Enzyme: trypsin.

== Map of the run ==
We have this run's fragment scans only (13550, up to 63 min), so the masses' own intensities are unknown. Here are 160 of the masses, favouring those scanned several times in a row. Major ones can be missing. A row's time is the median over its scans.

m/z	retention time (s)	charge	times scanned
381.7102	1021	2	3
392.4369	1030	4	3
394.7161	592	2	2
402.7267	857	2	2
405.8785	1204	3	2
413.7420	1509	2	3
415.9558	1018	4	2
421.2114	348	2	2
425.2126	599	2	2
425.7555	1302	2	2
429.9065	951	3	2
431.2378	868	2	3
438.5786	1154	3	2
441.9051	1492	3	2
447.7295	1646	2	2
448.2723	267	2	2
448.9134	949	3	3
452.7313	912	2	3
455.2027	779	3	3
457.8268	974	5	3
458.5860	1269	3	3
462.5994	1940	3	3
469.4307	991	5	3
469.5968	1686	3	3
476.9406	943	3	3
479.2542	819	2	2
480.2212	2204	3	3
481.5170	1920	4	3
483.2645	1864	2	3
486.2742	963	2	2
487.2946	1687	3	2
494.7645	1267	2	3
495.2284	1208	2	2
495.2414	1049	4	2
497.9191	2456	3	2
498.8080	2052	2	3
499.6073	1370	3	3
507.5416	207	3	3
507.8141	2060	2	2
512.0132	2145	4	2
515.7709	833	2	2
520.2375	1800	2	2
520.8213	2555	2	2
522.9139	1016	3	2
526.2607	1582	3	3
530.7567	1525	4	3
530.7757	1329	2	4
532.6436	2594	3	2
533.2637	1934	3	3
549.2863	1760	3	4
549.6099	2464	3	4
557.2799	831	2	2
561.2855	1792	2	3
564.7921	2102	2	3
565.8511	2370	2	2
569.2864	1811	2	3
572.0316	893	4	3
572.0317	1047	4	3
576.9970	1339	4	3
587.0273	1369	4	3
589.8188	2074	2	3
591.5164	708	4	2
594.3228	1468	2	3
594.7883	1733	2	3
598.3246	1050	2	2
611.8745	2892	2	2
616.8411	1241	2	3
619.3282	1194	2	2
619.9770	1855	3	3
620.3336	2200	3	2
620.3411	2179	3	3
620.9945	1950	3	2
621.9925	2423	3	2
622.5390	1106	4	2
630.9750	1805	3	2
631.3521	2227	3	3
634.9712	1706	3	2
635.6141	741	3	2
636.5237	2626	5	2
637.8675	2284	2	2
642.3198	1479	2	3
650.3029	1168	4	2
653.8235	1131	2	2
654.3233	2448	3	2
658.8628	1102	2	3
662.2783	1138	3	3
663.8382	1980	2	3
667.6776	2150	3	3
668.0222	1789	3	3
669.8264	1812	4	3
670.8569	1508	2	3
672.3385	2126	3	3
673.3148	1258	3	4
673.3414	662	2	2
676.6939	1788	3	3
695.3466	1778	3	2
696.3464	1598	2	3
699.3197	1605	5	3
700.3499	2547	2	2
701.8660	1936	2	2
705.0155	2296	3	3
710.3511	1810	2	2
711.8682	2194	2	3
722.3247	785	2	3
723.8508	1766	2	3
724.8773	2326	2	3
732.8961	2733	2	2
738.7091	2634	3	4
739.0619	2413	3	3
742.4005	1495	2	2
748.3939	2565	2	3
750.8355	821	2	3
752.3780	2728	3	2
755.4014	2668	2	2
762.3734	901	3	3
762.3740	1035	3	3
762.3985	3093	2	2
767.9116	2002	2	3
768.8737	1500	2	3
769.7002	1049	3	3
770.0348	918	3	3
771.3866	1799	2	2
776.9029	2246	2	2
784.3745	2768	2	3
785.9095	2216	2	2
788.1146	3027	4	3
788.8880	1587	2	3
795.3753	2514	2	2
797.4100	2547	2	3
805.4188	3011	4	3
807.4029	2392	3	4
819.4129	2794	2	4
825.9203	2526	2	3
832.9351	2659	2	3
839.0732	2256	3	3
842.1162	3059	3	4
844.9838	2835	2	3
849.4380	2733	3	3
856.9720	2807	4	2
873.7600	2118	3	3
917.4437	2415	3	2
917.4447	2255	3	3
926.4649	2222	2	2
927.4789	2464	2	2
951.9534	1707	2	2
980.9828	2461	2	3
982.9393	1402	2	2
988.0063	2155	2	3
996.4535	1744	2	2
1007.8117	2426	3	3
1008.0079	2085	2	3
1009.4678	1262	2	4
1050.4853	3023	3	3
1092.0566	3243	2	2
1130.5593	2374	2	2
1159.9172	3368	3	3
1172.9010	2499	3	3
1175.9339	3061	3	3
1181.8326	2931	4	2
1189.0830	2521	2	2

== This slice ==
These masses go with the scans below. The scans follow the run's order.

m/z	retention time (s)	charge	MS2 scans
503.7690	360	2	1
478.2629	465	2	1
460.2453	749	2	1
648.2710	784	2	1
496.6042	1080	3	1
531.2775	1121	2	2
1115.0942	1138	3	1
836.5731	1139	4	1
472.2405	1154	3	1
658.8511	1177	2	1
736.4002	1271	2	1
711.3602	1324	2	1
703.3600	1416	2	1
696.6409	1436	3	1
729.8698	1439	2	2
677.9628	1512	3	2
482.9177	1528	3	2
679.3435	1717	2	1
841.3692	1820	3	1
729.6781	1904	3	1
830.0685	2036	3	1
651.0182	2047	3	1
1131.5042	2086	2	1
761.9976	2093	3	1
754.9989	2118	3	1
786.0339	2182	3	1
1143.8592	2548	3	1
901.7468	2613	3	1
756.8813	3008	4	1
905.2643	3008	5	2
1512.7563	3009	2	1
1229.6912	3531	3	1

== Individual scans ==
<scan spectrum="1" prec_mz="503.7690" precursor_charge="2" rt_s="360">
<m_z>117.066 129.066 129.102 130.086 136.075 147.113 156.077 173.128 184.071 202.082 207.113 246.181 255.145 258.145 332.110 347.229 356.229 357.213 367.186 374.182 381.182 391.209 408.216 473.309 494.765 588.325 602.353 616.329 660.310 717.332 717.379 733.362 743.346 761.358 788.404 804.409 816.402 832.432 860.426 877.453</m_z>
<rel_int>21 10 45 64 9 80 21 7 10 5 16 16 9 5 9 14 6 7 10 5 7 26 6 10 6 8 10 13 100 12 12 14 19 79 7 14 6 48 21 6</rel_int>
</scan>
What each peak is: 147.11 (y1 +K) | 246.18 (y2 +V) | 347.23 (y3 +T) | 616.33 (y6 +PGD) | 391.21 (b3 +AYR) | 660.31 (b6 +PGD) | 761.36 (b7 +T) | 381.18 (b7(2+)) | 860.43 (b8 +V) | 129.10 (y1-H2O) | 130.09 (y1-NH3) | 374.18 (b3-NH3) | 743.35 (b7-H2O) | 207.11 (a2) | 733.36 (a7) | 832.43 (a8) | 494.77 (precursor-H2O(2+)) | 136.08 (imm. Y)
Rank 1: AYRPGDTVK (prob. 99%)

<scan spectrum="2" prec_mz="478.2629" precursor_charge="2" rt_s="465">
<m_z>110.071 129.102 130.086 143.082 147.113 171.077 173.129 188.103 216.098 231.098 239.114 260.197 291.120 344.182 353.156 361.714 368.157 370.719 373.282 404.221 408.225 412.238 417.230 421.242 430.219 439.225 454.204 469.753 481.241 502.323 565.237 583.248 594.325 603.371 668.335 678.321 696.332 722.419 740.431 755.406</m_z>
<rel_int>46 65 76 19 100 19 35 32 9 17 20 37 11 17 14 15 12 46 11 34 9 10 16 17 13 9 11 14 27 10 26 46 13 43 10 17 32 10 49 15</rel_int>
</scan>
What each peak is: 147.11 (y1 +K) | 260.20 (y2 +L) | 373.28 (y3 +I) | 502.32 (y4 +E) | 603.37 (y5 +T) | 740.43 (y6 +H) | 370.72 (y6(2+)) | 421.24 (y7(2+) +T) | 216.10 (b2 +NT) | 353.16 (b3 +H) | 454.20 (b4 +T) | 583.25 (b5 +E) | 696.33 (b6 +I) | 129.10 (y1-H2O) | 130.09 (y1-NH3) | 722.42 (y6-H2O) | 361.71 (y6-H2O(2+)) | 412.24 (y7-H2O(2+)) | 565.24 (b5-H2O) | 678.32 (b6-H2O) | 188.10 (a2) | 668.34 (a6) | 469.75 (precursor-NH3(2+)) | 231.10 (TE internal) | 239.11 (TH internal) | 344.18 (TEI internal) | 368.16 (HTE internal) | 481.24 (HTEI internal) | 110.07 (imm. H)
Rank 1: NTHTEILK (prob. 99%)

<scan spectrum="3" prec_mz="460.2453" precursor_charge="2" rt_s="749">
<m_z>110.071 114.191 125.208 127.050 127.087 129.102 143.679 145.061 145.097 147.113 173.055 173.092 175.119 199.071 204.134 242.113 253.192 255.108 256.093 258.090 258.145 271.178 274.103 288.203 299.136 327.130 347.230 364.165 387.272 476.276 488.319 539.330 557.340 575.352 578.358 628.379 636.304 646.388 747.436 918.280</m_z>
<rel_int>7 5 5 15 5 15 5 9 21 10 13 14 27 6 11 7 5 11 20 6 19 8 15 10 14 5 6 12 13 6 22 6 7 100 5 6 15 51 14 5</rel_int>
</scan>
What each peak is: 175.12 (y1 +R) | 288.20 (y2 +L) | 387.27 (y3 +V) | 488.32 (y4 +T) | 575.35 (y5 +S) | 646.39 (y6 +A) | 747.44 (y7 +T) | 173.06 (b2 +GD) | 274.10 (b3 +T) | 271.18 (y2-NH3) | 557.34 (y5-H2O) | 628.38 (y6-H2O) | 256.09 (b3-H2O) | 327.13 (b4-H2O) | 145.06 (a2) | 145.10 (TA-CO internal) | 173.09 (TA internal)
Rank 1: GDTASTVLR (prob. 99%)

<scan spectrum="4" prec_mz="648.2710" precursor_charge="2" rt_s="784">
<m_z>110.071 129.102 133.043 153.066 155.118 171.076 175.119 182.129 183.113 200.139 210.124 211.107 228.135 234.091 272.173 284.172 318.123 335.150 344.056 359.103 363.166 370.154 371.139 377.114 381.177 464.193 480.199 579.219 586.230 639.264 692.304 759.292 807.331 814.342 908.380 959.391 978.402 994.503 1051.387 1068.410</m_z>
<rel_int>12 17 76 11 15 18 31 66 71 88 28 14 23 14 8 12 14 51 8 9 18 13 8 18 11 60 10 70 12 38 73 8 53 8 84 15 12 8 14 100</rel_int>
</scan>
What each peak is: 175.12 (y1 +R) | 335.15 (y2 +C(cam)) | 464.19 (y3 +E) | 579.22 (y4 +D) | 692.30 (y5 +I) | 807.33 (y6 +D) | 908.38 (y7 +T) | 1068.41 (y8 +C(cam)) | 228.14 (b2 +QV) | 318.12 (y2-NH3) | 1051.39 (y8-NH3) | 210.12 (b2-H2O) | 211.11 (b2-NH3) | 370.15 (b3-H2O) | 371.14 (b3-NH3) | 586.23 (b5-H2O) | 814.34 (b7-H2O) | 200.14 (a2) | 639.26 (precursor-H2O(2+)) | 359.10 (C(cam)TD-H2O internal) | 377.11 (C(cam)TD internal) | 133.04 (imm. C(cam))
Rank 1: QVC(cam)TDIDEC(cam)R (prob. 99%)

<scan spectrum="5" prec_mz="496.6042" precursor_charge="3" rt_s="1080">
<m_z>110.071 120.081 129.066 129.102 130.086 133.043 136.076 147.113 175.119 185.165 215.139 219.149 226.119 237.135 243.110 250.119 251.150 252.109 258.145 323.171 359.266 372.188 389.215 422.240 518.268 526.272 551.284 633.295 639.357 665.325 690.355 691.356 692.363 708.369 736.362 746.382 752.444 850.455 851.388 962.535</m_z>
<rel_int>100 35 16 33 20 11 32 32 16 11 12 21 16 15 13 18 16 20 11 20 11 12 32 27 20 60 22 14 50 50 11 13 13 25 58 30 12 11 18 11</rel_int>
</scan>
What each peak is: 147.11 (y1 +K) | 389.22 (y3 +NQ) | 526.27 (y4 +H) | 639.36 (y5 +I) | 752.44 (y6 +I) | 323.17 (b3 +PPQ) | 422.24 (b4 +V) | 551.28 (b5 +E) | 665.33 (b6 +N) | 736.36 (b7 +A) | 962.54 (b9 +II) | 129.10 (y1-H2O) | 130.09 (y1-NH3) | 258.15 (y2-NH3) | 372.19 (y3-NH3) | 708.37 (a7) | 226.12 (PQ internal) | 243.11 (NQ internal) | 251.15 (IH internal) | 252.11 (HN internal) | 110.07 (imm. H)
Rank 1: PPQVENAIIHNQK (prob. 99%)

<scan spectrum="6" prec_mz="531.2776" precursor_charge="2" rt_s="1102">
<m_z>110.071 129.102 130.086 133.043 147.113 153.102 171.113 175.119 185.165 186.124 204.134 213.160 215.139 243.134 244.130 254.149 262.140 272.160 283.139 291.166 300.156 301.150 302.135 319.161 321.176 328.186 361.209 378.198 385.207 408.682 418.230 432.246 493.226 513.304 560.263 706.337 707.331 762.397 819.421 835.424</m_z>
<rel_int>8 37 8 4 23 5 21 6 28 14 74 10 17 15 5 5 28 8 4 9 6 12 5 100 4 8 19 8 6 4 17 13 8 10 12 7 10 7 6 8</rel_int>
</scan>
What each peak is: 147.11 (y1 +K) | 321.18 (y3 +SS) | 493.23 (y4 +D(cam)) | 706.34 (y6 +NV) | 819.42 (y7 +L) | 243.13 (b2 +LE) | 129.10 (y1-H2O) | 130.09 (y1-NH3) | 215.14 (a2)
Rank 1: LELNVD(cam)SSK (prob. 30%)

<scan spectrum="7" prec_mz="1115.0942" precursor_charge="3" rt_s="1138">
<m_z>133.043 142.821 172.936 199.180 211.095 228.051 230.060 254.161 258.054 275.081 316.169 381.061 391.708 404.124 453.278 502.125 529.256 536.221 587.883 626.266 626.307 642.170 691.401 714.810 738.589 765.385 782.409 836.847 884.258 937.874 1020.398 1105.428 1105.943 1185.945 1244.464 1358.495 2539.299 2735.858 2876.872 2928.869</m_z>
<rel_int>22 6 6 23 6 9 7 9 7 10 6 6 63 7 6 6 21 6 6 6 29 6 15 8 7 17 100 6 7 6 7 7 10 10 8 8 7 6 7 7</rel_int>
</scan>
What each peak is: 529.26 (y4) | 782.41 (y6 +PR) | 391.71 (y6(2+)) | 714.81 (y11(2+)) | 836.85 (y13(2+) +ED) | 937.87 (y15(2+) +SD) | 1105.43 (y18(2+) +GDY) | 765.39 (y6-NH3) | 199.18 (a2) | 254.16 (PR internal) | 275.08 (C(cam)N internal) | 404.12 (C(cam)NE internal) | 133.04 (imm. C(cam))
Rank 1: LLC(cam)NEDNDC(cam)GDYSDEDNC(cam)EQDPRPPC(cam)R (prob. 60%)

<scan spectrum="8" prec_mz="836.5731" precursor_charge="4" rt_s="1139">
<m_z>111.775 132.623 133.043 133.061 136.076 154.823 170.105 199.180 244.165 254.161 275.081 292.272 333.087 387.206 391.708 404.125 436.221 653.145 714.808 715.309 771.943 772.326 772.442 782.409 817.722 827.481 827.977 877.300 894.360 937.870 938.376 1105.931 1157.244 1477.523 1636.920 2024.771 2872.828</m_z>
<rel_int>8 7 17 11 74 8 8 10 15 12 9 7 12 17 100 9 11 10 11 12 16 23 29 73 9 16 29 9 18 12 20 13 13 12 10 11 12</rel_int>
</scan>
What each peak is: 782.41 (y6) | 391.71 (y6(2+)) | 714.81 (y11(2+)) | 772.33 (y12(2+) +D) | 894.36 (y14(2+) +DE) | 937.87 (y15(2+) +S) | 387.21 (b3 +LLC(cam)) | 199.18 (a2) | 254.16 (PR internal) | 275.08 (C(cam)N internal) | 333.09 (DC(cam)G internal) | 404.13 (C(cam)NE internal) | 133.04 (imm. C(cam)) | 136.08 (imm. Y) | 715.31 (y11(2+) M+1) | 938.38 (y15(2+) M+1)
Rank 1: LLC(cam)NEDNDC(cam)GDYSDEDNC(cam)EQDPRPPC(cam)R (prob. 60%)

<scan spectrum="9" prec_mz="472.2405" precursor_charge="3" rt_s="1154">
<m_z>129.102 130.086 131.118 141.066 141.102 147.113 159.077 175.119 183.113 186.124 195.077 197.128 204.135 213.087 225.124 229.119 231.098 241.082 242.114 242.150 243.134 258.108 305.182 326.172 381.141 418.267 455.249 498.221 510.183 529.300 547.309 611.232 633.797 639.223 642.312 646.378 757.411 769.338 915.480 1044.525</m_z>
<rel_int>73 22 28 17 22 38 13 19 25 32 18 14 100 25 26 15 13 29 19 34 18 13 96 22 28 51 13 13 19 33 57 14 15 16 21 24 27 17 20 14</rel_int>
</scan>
What each peak is: 147.11 (y1 +K) | 204.14 (y2 +G) | 305.18 (y3 +T) | 418.27 (y4 +L) | 547.31 (y5 +E) | 646.38 (y6 +V) | 757.41 (y7 +E(-h2o)) | 915.48 (y9 +GT) | 1044.53 (y10 +E) | 242.15 (b2 +IQ) | 769.34 (b7) | 129.10 (y1-H2O) | 130.09 (y1-NH3) | 186.12 (y2-H2O) | 529.30 (y5-H2O) | 642.31 (y12-H2O(2+)) | 225.12 (b2-NH3) | 141.07 (GT-H2O internal) | 159.08 (GT internal) | 195.08 (TE(-h2o)-H2O internal) | 213.09 (TE(-h2o) internal) | 229.12 (VE internal) | 243.13 (EL internal) | 258.11 (QE internal)
Rank 1: IQEEGTE(-h2o)VELTGK (prob. 50%); or IQEEGT(-h2o)EVELTGK (prob. 30%); or IQEE(-h2o)GTEVELTGK (prob. 5%)

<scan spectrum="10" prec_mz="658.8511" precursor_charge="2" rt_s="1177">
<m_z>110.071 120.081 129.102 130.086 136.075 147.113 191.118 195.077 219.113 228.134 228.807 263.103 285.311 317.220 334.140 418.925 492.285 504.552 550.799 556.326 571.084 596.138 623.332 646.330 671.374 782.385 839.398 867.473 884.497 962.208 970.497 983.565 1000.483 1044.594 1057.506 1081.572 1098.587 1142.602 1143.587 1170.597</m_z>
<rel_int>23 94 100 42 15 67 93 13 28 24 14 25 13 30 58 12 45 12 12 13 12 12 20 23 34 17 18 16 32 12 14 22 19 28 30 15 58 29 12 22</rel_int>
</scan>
What each peak is: 147.11 (y1 +K) | 317.22 (y3 +GL) | 671.37 (y6 +PQE) | 884.50 (y8 +GR) | 983.57 (y9 +V) | 492.29 (y9(2+)) | 1098.59 (y10 +D) | 623.33 (y11(2+) +F) | 219.11 (b2 +AF) | 334.14 (b3 +D) | 646.33 (b6 +VGR) | 1000.48 (b9 +PQE) | 1057.51 (b10 +G) | 1170.60 (b11 +L) | 129.10 (y1-H2O) | 130.09 (y1-NH3) | 867.47 (y8-NH3) | 1081.57 (y10-NH3) | 191.12 (a2) | 1142.60 (a11) | 263.10 (FD internal) | 120.08 (imm. F)
Rank 1: AFDVGRPQEGLK (prob. 99%)

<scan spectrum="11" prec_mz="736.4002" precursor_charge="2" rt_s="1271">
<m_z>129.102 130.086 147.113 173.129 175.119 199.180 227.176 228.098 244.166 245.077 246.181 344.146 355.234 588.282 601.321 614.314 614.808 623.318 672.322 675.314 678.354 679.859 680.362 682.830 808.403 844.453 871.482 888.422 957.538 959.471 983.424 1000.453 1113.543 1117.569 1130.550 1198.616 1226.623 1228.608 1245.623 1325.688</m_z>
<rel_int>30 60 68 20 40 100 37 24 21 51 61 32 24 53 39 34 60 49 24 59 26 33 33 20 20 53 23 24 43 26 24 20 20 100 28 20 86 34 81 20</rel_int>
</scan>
What each peak is: 147.11 (y1 +K) | 246.18 (y2 +V) | 601.32 (y5 +PEE) | 844.45 (y7 +SR) | 957.54 (y8 +L) | 1117.57 (y9 +C(cam)) | 1245.62 (y10 +Q) | 623.32 (y10(2+)) | 679.86 (y11(2+) +L) | 227.18 (b2 +LL) | 355.23 (b3 +Q) | 871.48 (b7) | 1226.62 (b10 +PEE) | 1325.69 (b11 +V) | 129.10 (y1-H2O) | 130.09 (y1-NH3) | 1228.61 (y10-NH3) | 614.31 (y10-H2O(2+)) | 614.81 (y10-NH3(2+)) | 199.18 (a2) | 680.36 (y11(2+) M+1)
Rank 1: LLQC(cam)LSRPEEVK (prob. 99%)
Likely co-fragmented peptide: DEVLENVSPSC(cam)PK, 2+, precursor 737.35. Ions: 244.17 (y2) | 245.08 (b2) | 344.15 (b3) | 588.28 (y5) | 675.31 (y6) | 888.42 (y8) | 1130.55 (y10)

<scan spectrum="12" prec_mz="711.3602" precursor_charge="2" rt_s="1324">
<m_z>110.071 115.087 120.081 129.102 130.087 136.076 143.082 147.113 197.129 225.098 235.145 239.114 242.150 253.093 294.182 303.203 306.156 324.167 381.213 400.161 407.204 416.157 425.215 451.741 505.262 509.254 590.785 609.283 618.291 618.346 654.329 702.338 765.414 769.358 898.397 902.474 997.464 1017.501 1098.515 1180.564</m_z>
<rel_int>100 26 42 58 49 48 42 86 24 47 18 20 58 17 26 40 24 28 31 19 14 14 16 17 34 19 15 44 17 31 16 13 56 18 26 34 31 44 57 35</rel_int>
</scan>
What each peak is: 147.11 (y1 +K) | 303.20 (y3 +GV) | 505.26 (y5 +SD) | 618.35 (y6 +I) | 765.41 (y7 +F) | 902.47 (y8 +H) | 451.74 (y8(2+)) | 1017.50 (y9 +N(deam)) | 509.25 (y9(2+)) | 1180.56 (y10 +Y) | 590.79 (y10(2+)) | 143.08 (b2 +AA) | 242.15 (b3 +V) | 129.10 (y1-H2O) | 130.09 (y1-NH3) | 115.09 (a2) | 225.10 (N(deam)H-CO internal) | 253.09 (N(deam)H internal) | 400.16 (N(deam)HF internal) | 416.16 (YN(deam)H internal) | 110.07 (imm. H) | 120.08 (imm. F) | 136.08 (imm. Y)
Rank 1: AAVYN(deam)HFISDGVK (prob. 99%)

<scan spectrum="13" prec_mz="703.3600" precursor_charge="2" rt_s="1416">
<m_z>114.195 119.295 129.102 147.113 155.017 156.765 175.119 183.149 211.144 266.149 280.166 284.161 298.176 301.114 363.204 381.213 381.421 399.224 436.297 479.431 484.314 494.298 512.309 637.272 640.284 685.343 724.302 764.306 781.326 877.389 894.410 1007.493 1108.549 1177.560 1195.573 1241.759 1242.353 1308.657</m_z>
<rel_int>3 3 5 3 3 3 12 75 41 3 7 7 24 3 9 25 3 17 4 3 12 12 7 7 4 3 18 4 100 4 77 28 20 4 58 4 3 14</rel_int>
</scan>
What each peak is: 175.12 (y1 +R) | 637.27 (y5) | 724.30 (y6 +S) | 781.33 (y7 +G) | 894.41 (y8 +I) | 1007.49 (y9 +L) | 1108.55 (y10 +T) | 1195.57 (y11 +S) | 1308.66 (y12 +L) | 211.14 (b2 +PL) | 298.18 (b3 +S) | 399.22 (b4 +T) | 512.31 (b5 +L) | 764.31 (y7-NH3) | 877.39 (y8-NH3) | 1177.56 (y11-H2O) | 280.17 (b3-H2O) | 381.21 (b4-H2O) | 494.30 (b5-H2O) | 183.15 (a2) | 484.31 (a5)
Rank 1: PLSTLIGSSQSC(cam)R (prob. 99%)

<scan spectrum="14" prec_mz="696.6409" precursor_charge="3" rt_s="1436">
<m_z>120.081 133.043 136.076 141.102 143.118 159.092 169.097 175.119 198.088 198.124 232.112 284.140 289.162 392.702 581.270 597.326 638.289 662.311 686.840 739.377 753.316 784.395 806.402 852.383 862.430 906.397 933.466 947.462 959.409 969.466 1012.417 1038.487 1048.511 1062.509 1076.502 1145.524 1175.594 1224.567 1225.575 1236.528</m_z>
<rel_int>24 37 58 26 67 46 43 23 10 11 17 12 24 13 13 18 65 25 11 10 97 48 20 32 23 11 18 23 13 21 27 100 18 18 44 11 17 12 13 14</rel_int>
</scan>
What each peak is: 175.12 (y1 +R) | 289.16 (y2 +N) | 581.27 (y4 +YE) | 638.29 (y5 +G) | 753.32 (y6 +D) | 852.38 (y7 +V) | 1012.42 (y8 +C(cam)) | 959.41 (y15(2+)) | 784.40 (b6) | 392.70 (b6(2+)) | 947.46 (b7 +Y) | 1076.50 (b8 +E) | 1236.53 (b9 +C(cam)) | 143.12 (a1) | 1048.51 (a8) | 133.04 (imm. C(cam)) | 136.08 (imm. Y)
Rank 1: (cam)-LNDRLDYEC(cam)VDGYENR (prob. 80%)

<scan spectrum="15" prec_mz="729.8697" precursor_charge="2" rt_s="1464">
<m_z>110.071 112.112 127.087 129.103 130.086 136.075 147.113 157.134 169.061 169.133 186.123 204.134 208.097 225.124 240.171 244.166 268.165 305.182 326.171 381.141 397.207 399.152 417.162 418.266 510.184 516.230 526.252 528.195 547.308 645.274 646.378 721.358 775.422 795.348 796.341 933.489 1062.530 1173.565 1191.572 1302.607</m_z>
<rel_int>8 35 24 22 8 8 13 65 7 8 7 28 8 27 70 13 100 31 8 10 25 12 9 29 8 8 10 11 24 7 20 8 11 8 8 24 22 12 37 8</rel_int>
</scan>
What each peak is: 147.11 (y1 +K) | 204.13 (y2 +G) | 305.18 (y3 +T) | 418.27 (y4 +L) | 547.31 (y5 +E) | 646.38 (y6 +V) | 775.42 (y7 +E) | 933.49 (y9 +GT) | 1062.53 (y10 +E) | 1191.57 (y11 +E) | 268.17 (b2 +(+26)-IQ) | 397.21 (b3 +E) | 526.25 (b4 +E) | 129.10 (y1-H2O) | 130.09 (y1-NH3) | 186.12 (y2-H2O) | 1173.57 (y11-H2O) | 1302.61 (y12-NH3) | 795.35 (b7-H2O) | 796.34 (b7-NH3) | 112.11 (a1) | 240.17 (a2) | 721.36 (precursor-NH3(2+)) | 417.16 (EEGT internal)
Rank 1: (+26)-IQEEGTEVELTGK (prob. 85%)

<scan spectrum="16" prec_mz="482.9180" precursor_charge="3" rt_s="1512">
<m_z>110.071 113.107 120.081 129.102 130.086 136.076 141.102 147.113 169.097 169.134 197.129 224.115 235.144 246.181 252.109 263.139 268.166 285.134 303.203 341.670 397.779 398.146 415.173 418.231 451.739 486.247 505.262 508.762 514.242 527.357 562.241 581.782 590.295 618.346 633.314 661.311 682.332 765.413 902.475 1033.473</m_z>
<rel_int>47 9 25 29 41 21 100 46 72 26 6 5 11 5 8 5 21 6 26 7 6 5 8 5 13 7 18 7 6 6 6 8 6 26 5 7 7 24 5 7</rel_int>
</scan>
Relative to scan 12, the neutral mass is about 25.03 Da heavier. Recurring here: scan 12's y1, y3, y5, y6, y7, y8 and y8(2+).
What each peak is: 147.11 (y1 +K) | 246.18 (y2 +V) | 303.20 (y3 +G) | 418.23 (y4 +D) | 505.26 (y5 +S) | 618.35 (y6 +I) | 765.41 (y7 +F) | 902.48 (y8 +H) | 451.74 (y8(2+)) | 508.76 (y9(2+) +N) | 590.30 (y10(2+) +Y) | 169.10 (b2 +(+26)-AA) | 268.17 (b3 +V) | 682.33 (b6 +YNH) | 341.67 (b6(2+)) | 129.10 (y1-H2O) | 130.09 (y1-NH3) | 581.78 (y10-NH3(2+)) | 141.10 (a2) | 224.12 (NH-CO internal) | 235.14 (VY-CO internal) | 252.11 (NH internal) | 263.14 (VY internal) | 285.13 (HF internal) | 415.17 (YNH internal) | 514.24 (VYNH internal) | 562.24 (YNHF internal) | 110.07 (imm. H) | 120.08 (imm. F) | 136.08 (imm. Y)
Rank 1: (+26)-AAVYNHFISDGVK (prob. 90%)

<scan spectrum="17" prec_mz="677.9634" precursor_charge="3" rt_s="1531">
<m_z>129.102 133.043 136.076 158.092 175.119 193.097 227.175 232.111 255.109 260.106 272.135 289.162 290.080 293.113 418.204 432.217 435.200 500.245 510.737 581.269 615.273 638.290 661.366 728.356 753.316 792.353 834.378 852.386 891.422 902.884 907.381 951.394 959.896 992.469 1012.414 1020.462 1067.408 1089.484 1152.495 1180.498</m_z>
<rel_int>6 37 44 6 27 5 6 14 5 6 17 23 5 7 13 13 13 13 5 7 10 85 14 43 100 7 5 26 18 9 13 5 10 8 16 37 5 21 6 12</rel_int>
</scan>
What each peak is: 175.12 (y1 +R) | 289.16 (y2 +N) | 418.20 (y3 +E) | 581.27 (y4 +Y) | 638.29 (y5 +G) | 753.32 (y6 +D) | 852.39 (y7 +V) | 1012.41 (y8 +C(cam)) | 959.90 (y15(2+)) | 500.25 (b4) | 728.36 (b6 +LD) | 891.42 (b7 +Y) | 1020.46 (b8 +E) | 510.74 (b8(2+)) | 1180.50 (b9 +C(cam)) | 158.09 (y1-NH3) | 272.14 (y2-NH3) | 834.38 (y7-H2O) | 992.47 (a8) | 1152.50 (a9) | 232.11 (C(cam)V-CO internal) | 260.11 (C(cam)V internal) | 290.08 (EC(cam) internal) | 293.11 (YE internal) | 133.04 (imm. C(cam)) | 136.08 (imm. Y)
Rank 1: LN(deam)DRLDYEC(cam)VDGYENR (prob. 90%)

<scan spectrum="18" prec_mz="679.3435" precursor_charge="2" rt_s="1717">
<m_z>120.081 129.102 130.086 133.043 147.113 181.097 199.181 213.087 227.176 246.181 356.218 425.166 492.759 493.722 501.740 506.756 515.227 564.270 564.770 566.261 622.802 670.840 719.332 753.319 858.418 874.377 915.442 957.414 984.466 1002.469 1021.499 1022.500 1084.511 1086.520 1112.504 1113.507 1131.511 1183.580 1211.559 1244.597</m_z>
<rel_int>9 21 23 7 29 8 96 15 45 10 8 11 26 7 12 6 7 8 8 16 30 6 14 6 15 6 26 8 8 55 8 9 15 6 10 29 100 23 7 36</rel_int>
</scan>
What each peak is: no ion series assigned
Rank 1: not identified

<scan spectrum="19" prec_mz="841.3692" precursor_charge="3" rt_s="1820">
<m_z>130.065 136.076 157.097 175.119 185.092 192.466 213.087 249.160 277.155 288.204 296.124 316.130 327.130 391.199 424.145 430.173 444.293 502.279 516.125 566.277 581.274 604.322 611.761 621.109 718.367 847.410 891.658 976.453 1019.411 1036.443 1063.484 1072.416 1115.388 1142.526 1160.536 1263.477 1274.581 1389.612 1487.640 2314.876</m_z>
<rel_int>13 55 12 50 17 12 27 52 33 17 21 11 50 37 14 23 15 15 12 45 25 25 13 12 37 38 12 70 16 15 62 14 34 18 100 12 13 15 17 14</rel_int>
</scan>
What each peak is: 175.12 (y1 +R) | 288.20 (y2 +I) | 444.29 (y4 +GV) | 604.32 (y5 +C(cam)) | 718.37 (y6 +N) | 847.41 (y7 +E) | 976.45 (y8 +E) | 1063.48 (y9 +S) | 1160.54 (y10 +P) | 1274.58 (y11 +N) | 1389.61 (y12 +D) | 277.16 (b2 +YL) | 391.20 (b3 +N) | 1036.44 (b8) | 1142.53 (y10-H2O) | 1019.41 (b8-NH3) | 249.16 (a2) | 157.10 (GV internal) | 185.09 (PS internal) | 213.09 (PD internal) | 316.13 (WE internal) | 327.13 (PDN internal) | 430.17 (NWE internal) | 136.08 (imm. Y)
Rank 1: YLNWESDQPDNPSEENC(cam)GVIR (prob. 99%)

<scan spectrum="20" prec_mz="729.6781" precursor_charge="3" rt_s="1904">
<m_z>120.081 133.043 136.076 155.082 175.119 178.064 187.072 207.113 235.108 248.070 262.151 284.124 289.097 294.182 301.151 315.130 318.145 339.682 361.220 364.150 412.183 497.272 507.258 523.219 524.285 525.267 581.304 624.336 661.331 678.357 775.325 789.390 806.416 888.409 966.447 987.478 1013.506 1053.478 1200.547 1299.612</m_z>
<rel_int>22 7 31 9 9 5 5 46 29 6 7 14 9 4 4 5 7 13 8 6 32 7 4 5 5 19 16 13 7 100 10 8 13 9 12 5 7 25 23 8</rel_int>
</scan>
What each peak is: 175.12 (y1 +R) | 262.15 (y2 +S) | 524.29 (y4 +VY) | 1299.61 (y11) | 1013.51 (y18(2+)) | 507.26 (y4-NH3) | 133.04 (a1) | 120.08 (imm. F) | 136.08 (imm. Y)
Rank 1: C(cam)GIALDAWMFPVGDEVYSR selected as M+1 (prob. 55%)

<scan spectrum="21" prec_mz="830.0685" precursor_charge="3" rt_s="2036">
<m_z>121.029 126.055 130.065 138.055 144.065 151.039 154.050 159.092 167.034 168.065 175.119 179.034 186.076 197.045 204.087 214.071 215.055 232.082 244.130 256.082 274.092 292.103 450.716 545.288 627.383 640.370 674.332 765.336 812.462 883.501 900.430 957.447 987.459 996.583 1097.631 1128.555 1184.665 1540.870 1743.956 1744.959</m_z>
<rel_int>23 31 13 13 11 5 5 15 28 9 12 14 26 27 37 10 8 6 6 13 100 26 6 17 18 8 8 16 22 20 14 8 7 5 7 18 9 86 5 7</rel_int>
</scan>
What each peak is: 175.12 (y1 +R) | 627.38 (y5) | 812.46 (y7 +GQ) | 883.50 (y8 +A) | 996.58 (y9 +L) | 1097.63 (y10 +T) | 1184.67 (y11 +S) | 244.13 (b3 +AAT) | 545.29 (b6 +LST) | 640.37 (b7-H2O) | 138.06 (HexNAc fragment) | 144.07 (HexNAc fragment) | 168.07 (HexNAc-2H2O) | 186.08 (HexNAc-H2O) | 204.09 (HexNAc) | 274.09 (NeuAc-H2O) | 292.10 (NeuAc) | 1540.87 (Y0) | 1743.96 (Y1) | 1744.96 (Y1 M+1)
Rank 1: AATLSTLAGQPLLER and O-linked sugar of composition HexNAc1Hex1NeuAc2 (+947.323 Da), position not fixed by the fragments (prob. 90%)

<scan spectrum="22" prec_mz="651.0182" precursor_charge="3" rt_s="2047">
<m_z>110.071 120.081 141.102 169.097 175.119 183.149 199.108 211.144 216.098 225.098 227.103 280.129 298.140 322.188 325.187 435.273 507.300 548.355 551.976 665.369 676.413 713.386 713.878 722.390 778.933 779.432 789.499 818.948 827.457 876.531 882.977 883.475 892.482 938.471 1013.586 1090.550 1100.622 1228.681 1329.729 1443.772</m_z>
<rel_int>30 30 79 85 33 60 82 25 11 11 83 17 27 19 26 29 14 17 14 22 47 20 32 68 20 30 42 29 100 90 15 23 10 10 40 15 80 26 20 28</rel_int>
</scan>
What each peak is: 175.12 (y1 +R) | 322.19 (y2 +F) | 435.27 (y3 +L) | 548.36 (y4 +I) | 676.41 (y5 +Q) | 789.50 (y6 +I) | 876.53 (y7 +S) | 1013.59 (y8 +H) | 507.30 (y8(2+)) | 1100.62 (y9 +S) | 1228.68 (y10 +Q) | 1329.73 (y11 +T) | 665.37 (y11(2+)) | 1443.77 (y12 +N) | 722.39 (y12(2+)) | 778.93 (y13(2+) +I) | 827.46 (y14(2+) +P) | 551.98 (y14(3+)) | 169.10 (b2 +AP) | 298.14 (b3 +E) | 713.39 (y12-H2O(2+)) | 713.88 (y12-NH3(2+)) | 818.95 (y14-NH3(2+)) | 882.98 (y15-H2O(2+)) | 883.48 (y15-NH3(2+)) | 280.13 (b3-H2O) | 141.10 (a2) | 183.15 (PI-CO internal) | 199.11 (PE-CO internal) | 211.14 (PI internal) | 216.10 (NT internal) | 225.10 (SH internal) | 227.10 (PE internal) | 325.19 (PIN internal) | 110.07 (imm. H) | 120.08 (imm. F) | 779.43 (y13(2+) M+1)
Rank 1: APEPINTQSHSIQILFR (prob. 99%)

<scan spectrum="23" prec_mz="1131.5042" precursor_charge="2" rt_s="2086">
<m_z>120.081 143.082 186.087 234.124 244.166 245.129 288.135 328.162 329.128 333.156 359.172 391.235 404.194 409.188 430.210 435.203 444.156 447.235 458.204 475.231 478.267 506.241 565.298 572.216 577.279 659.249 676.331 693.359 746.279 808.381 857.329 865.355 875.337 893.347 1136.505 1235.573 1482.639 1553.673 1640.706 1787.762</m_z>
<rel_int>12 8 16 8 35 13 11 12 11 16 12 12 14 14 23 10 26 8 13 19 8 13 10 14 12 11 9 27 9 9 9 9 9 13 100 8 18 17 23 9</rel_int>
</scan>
What each peak is: 244.17 (y2 +PK) | 391.24 (y3 +F) | 478.27 (y4 +S) | 565.30 (y5 +S) | 693.36 (y6 +Q) | 808.38 (y7 +D) | 1136.51 (y10 +PC(cam)A) | 1235.57 (y11 +V) | 1482.64 (y13 +SC(cam)) | 1553.67 (y14 +A) | 1640.71 (y15 +S) | 1787.76 (y16 +F) | 143.08 (b2 +AA) | 328.16 (b4 +AN) | 475.23 (b5 +F) | 676.33 (y6-NH3) | 458.20 (b5-NH3) | 447.24 (a5) | 186.09 (AN internal) | 245.13 (FP internal) | 329.13 (PC(cam)A internal) | 333.16 (ANF internal) | 404.19 (AANF internal) | 409.19 (NFF internal) | 444.16 (PC(cam)AD internal) | 572.22 (PC(cam)ADQ internal) | 659.25 (PC(cam)ADQS internal) | 120.08 (imm. F)
Rank 1: AAANFFSASC(cam)VPC(cam)ADQSSFPK (prob. 99%)

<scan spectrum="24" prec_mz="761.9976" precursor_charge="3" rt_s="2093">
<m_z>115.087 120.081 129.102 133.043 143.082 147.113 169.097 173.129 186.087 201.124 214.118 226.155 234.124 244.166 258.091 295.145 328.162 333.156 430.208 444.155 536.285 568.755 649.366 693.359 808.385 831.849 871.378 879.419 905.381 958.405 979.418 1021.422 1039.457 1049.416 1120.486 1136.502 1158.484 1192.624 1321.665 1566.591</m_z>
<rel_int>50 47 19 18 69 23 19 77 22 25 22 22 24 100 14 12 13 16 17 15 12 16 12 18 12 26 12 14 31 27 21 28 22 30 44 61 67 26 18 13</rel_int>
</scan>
What each peak is: no ion series assigned
Rank 1: unknown

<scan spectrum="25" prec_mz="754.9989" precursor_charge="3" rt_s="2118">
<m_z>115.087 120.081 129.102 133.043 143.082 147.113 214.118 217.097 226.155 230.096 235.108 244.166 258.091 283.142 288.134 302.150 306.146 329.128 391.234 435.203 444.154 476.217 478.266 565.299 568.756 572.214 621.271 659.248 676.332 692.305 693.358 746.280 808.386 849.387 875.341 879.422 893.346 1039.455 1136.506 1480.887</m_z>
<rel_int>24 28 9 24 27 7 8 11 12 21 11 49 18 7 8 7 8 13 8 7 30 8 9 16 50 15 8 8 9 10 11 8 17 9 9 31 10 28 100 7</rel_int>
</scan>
Relative to scan 23, the neutral mass is about 0.98 Da heavier. The peaks in common include that scan's b2, y2, y3, y4, y5, y6, y7 and y10. Moved by the same mass: that scan's b5 to 476.22.
What each peak is: 147.11 (y1 +K) | 244.17 (y2 +P) | 391.23 (y3 +F) | 478.27 (y4 +S) | 565.30 (y5 +S) | 693.36 (y6 +Q) | 808.39 (y7 +D) | 879.42 (y8 +A) | 1039.46 (y9 +C(cam)) | 1136.51 (y10 +P) | 568.76 (y10(2+)) | 143.08 (b2 +AA) | 214.12 (b3 +A) | 476.22 (b5 +N(deam)F) | 129.10 (y1-H2O) | 226.16 (y2-H2O) | 676.33 (y6-NH3) | 692.31 (b7-H2O) | 115.09 (a2) | 217.10 (FS-H2O internal) | 230.10 (PC(cam)-CO internal) | 235.11 (FS internal) | 258.09 (PC(cam) internal) | 288.13 (FSA-H2O internal) | 306.15 (FSA internal) | 329.13 (PC(cam)A internal) | 444.15 (PC(cam)AD internal) | 572.21 (PC(cam)ADQ internal) | 659.25 (PC(cam)ADQS internal) | 120.08 (imm. F) | 133.04 (imm. C(cam))
Rank 1: AAAN(deam)FFSASC(cam)VPC(cam)ADQSSFPK (prob. 95%)

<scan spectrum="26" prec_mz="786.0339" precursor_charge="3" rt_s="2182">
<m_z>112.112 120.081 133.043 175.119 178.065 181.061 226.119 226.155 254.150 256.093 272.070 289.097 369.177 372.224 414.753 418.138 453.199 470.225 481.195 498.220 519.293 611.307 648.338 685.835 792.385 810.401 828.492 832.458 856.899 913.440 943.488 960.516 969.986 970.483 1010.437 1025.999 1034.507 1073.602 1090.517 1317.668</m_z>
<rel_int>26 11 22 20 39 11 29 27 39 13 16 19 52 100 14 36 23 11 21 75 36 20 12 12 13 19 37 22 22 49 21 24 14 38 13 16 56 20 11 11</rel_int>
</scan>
What each peak is: 175.12 (y1 +R) | 828.49 (y7) | 414.75 (y7(2+)) | 792.39 (y14(2+)) | 856.90 (y15(2+) +E) | 913.44 (y16(2+) +L) | 969.99 (y17(2+) +I) | 1034.51 (y18(2+) +E) | 289.10 (b2 +C(cam)Q) | 418.14 (b3 +E) | 1026.00 (y18-NH3(2+)) | 272.07 (b2-NH3) | 133.04 (a1)
Rank 1: C(cam)QEILEVDC(cam)SASNPTQTLLR with a sodium ion in place of a proton (+21.982 Da) (unlocalised) (prob. 40%)

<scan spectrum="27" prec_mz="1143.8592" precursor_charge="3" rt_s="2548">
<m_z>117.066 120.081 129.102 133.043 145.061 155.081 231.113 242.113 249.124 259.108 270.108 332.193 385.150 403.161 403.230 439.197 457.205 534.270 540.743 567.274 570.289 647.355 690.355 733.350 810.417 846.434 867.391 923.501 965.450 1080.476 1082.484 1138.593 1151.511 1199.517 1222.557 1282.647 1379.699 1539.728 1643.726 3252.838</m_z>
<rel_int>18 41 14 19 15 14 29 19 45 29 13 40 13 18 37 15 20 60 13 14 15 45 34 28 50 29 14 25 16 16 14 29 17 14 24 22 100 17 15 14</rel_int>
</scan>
What each peak is: 332.19 (y3 +GQK) | 403.23 (y4 +A) | 534.27 (y5 +M) | 647.36 (y6 +I) | 810.42 (y7 +Y) | 923.50 (y8 +L) | 1138.59 (y10 +SQ) | 1282.65 (y12 +GS) | 1379.70 (y13 +P) | 690.36 (y13(2+)) | 1539.73 (y14 +C(cam)) | 1199.52 (b11) | 129.10 (y1-H2O) | 259.11 (b2-H2O) | 403.16 (b4-H2O) | 249.12 (a2) | 117.07 (GS-CO internal) | 145.06 (GS internal) | 155.08 (PG internal) | 242.11 (GSP internal) | 270.11 (PDG internal) | 439.20 (HSVD internal) | 457.21 (PGSSQ internal) | 570.29 (PGSSQL internal) | 120.08 (imm. F) | 133.04 (imm. C(cam))
Rank 1: EFGSPDGVC(cam)LHSVDAAFTC(cam)PGSSQLYIMAGQK (prob. 90%)

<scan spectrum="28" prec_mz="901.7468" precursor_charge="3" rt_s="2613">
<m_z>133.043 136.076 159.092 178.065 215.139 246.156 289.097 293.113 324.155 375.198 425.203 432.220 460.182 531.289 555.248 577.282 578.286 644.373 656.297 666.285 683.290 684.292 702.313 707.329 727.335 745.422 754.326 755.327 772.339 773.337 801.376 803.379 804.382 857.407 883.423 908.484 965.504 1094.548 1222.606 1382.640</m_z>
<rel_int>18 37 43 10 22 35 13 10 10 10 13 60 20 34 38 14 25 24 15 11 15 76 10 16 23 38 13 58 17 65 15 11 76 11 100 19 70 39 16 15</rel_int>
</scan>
What each peak is: 246.16 (y2 +AR) | 375.20 (y3 +E) | 432.22 (y4 +G) | 531.29 (y5 +V) | 644.37 (y6 +L) | 745.42 (y7 +T) | 908.48 (y8 +Y) | 965.50 (y9 +G) | 1094.55 (y10 +E) | 1222.61 (y11 +Q) | 1382.64 (y12 +C(cam)) | 702.31 (b6) | 801.38 (b7 +V) | 215.14 (a2) | 289.10 (C(cam)Q internal) | 293.11 (EY internal) | 460.18 (WGTD internal) | 133.04 (imm. C(cam)) | 136.08 (imm. Y) | 159.09 (imm. W)
Rank 1: EIWGTDVVEYEC(cam)QEGYTLVGEAR (prob. 99%)

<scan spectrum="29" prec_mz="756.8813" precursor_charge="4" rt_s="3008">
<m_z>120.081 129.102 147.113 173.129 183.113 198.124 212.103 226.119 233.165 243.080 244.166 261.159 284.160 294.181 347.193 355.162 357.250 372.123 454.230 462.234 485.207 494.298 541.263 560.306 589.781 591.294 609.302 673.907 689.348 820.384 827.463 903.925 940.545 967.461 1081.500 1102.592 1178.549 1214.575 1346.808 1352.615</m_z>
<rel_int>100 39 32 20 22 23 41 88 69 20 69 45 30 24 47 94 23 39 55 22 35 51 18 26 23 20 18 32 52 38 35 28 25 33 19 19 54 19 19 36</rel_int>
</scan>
What each peak is: 147.11 (y1 +K) | 347.19 (y3 +AE) | 560.31 (y5 +NV) | 689.35 (y6 +E) | 820.38 (y7 +M) | 967.46 (y8 +F) | 1081.50 (y9 +N) | 1178.55 (y10 +P) | 589.78 (y10(2+)) | 1352.62 (y12 +SS) | 261.16 (b2 +LF) | 462.23 (b4 +NS) | 609.30 (b5 +F) | 129.10 (y1-H2O) | 591.29 (b5-H2O) | 1102.59 (b10-H2O) | 233.17 (a2) | 198.12 (PQ-CO internal) | 212.10 (PN internal) | 226.12 (PQ internal) | 355.16 (PQE internal) | 454.23 (VPQE internal) | 541.26 (PQEVS internal) | 120.08 (imm. F)
Rank 1: LFNSFPITVTVPQEVSSPNFMENVAEK (prob. 90%)

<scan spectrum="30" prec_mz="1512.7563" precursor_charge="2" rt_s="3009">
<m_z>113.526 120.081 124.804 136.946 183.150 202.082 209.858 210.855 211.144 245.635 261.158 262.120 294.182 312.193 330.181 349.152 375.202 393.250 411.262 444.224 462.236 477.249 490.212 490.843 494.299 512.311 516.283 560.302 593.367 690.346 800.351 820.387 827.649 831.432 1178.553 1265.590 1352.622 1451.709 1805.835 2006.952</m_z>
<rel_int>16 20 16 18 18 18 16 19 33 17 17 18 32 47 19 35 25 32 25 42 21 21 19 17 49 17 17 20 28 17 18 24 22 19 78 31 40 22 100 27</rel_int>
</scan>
Same neutral mass as scan 29, in a different charge state and at about the same time. Shared peaks include that scan's b2, b4, y5, y7, y10 and y12.
What each peak is: 560.30 (y5) | 820.39 (y7 +ME) | 1178.55 (y10 +PNF) | 1265.59 (y11 +S) | 1352.62 (y12 +S) | 1451.71 (y13 +V) | 1805.84 (y16 +PQE) | 261.16 (b2 +LF) | 375.20 (b3 +N) | 462.24 (b4 +S) | 444.22 (b4-H2O) | 183.15 (PI-CO internal) | 202.08 (NS internal) | 211.14 (PI internal) | 262.12 (FN internal) | 294.18 (PIT-H2O internal) | 312.19 (PIT internal) | 349.15 (FNS internal) | 411.26 (PITV internal) | 490.21 (PNFM internal) | 512.31 (PITVT internal) | 120.08 (imm. F)
Rank 1: LFNSFPITVTVPQEVSSPNFMENVAEK (prob. 90%)

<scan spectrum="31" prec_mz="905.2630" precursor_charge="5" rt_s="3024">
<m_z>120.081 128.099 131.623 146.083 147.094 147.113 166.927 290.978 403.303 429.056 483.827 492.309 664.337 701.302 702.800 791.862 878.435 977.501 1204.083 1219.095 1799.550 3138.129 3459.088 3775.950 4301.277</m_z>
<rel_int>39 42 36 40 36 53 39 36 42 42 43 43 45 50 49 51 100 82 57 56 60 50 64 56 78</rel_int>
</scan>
What each peak is: no ion series assigned
Rank 1: not identified

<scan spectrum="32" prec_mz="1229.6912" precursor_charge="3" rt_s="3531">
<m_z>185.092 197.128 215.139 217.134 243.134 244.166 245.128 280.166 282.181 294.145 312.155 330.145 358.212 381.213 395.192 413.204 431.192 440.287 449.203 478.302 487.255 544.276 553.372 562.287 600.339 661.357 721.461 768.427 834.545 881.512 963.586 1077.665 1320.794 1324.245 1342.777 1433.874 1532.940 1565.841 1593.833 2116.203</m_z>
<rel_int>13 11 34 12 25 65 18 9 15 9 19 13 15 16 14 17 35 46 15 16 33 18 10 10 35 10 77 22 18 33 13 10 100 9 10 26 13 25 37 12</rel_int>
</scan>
What each peak is: 244.17 (y2 +PK) | 440.29 (y4 +PV) | 553.37 (y5 +L) | 721.46 (y7 +PA) | 834.55 (y8 +L) | 963.59 (y9 +E) | 1320.79 (y12 +PFL) | 1433.87 (y13 +L) | 1532.94 (y14 +V) | 1593.83 (b16) | 1565.84 (a16) | 185.09 (PS internal) | 197.13 (VP internal) | 215.14 (IT internal) | 217.13 (PF-CO internal) | 243.13 (LE internal) | 245.13 (PF internal) | 282.18 (LPA internal) | 358.21 (LPF internal) | 449.20 (PSYT internal) | 478.30 (PALPV internal) | 487.26 (PFLE internal) | 562.29 (PSYTL internal) | 600.34 (PFLEL internal) | 661.36 (PSYTLV internal)
Rank 1: EISTPSITVLGSSISVPSYTLVLPFLELPALPVPK, carrying a sodium ion in place of a proton (+21.982 Da) at an undetermined site (prob. 40%)

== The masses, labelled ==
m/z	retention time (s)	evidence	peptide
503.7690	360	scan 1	AYRPGDTVK
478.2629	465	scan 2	NTHTEILK
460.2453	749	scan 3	GDTASTVLR
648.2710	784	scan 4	QVC(cam)TDIDEC(cam)R
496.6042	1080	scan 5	PPQVENAIIHNQK
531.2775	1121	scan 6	LELNVD(cam)SSK (only a guess)
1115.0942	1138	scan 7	LLC(cam)NEDNDC(cam)GDYSDEDNC(cam)EQDPRPPC(cam)R (uncertain)
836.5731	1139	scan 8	LLC(cam)NEDNDC(cam)GDYSDEDNC(cam)EQDPRPPC(cam)R (uncertain)
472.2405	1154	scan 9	IQEEGTE(-h2o)VELTGK (site uncertain)
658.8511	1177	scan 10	AFDVGRPQEGLK
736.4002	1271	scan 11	LLQC(cam)LSRPEEVK
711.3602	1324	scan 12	AAVYN(deam)HFISDGVK
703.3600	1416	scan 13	PLSTLIGSSQSC(cam)R
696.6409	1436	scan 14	(cam)-LNDRLDYEC(cam)VDGYENR (uncertain)
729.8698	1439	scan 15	(+26)-IQEEGTEVELTGK
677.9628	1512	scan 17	LN(deam)DRLDYEC(cam)VDGYENR
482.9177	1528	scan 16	(+26)-AAVYNHFISDGVK
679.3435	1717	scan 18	unknown
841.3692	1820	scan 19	YLNWESDQPDNPSEENC(cam)GVIR
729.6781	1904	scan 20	C(cam)GIALDAWMFPVGDEVYSR selected as M+1 (uncertain)
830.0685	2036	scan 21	AATLSTLAGQPLLER + O-linked sugar of composition HexNAc1Hex1NeuAc2 (+947.323 Da) (site open)
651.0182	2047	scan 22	APEPINTQSHSIQILFR
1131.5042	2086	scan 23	AAANFFSASC(cam)VPC(cam)ADQSSFPK
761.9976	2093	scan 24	unknown
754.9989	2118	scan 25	AAAN(deam)FFSASC(cam)VPC(cam)ADQSSFPK
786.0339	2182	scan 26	C(cam)QEILEVDC(cam)SASNPTQTLLR with a sodium ion in place of a proton (+21.982 Da); the site is not settled (only a guess)
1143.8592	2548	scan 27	EFGSPDGVC(cam)LHSVDAAFTC(cam)PGSSQLYIMAGQK
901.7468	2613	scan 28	EIWGTDVVEYEC(cam)QEGYTLVGEAR
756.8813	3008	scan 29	LFNSFPITVTVPQEVSSPNFMENVAEK
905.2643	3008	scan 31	unknown
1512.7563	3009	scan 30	LFNSFPITVTVPQEVSSPNFMENVAEK
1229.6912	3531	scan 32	EISTPSITVLGSSISVPSYTLVLPFLELPALPVPK and a sodium ion in place of a proton (+21.982 Da), position not fixed by the fragments (only a guess)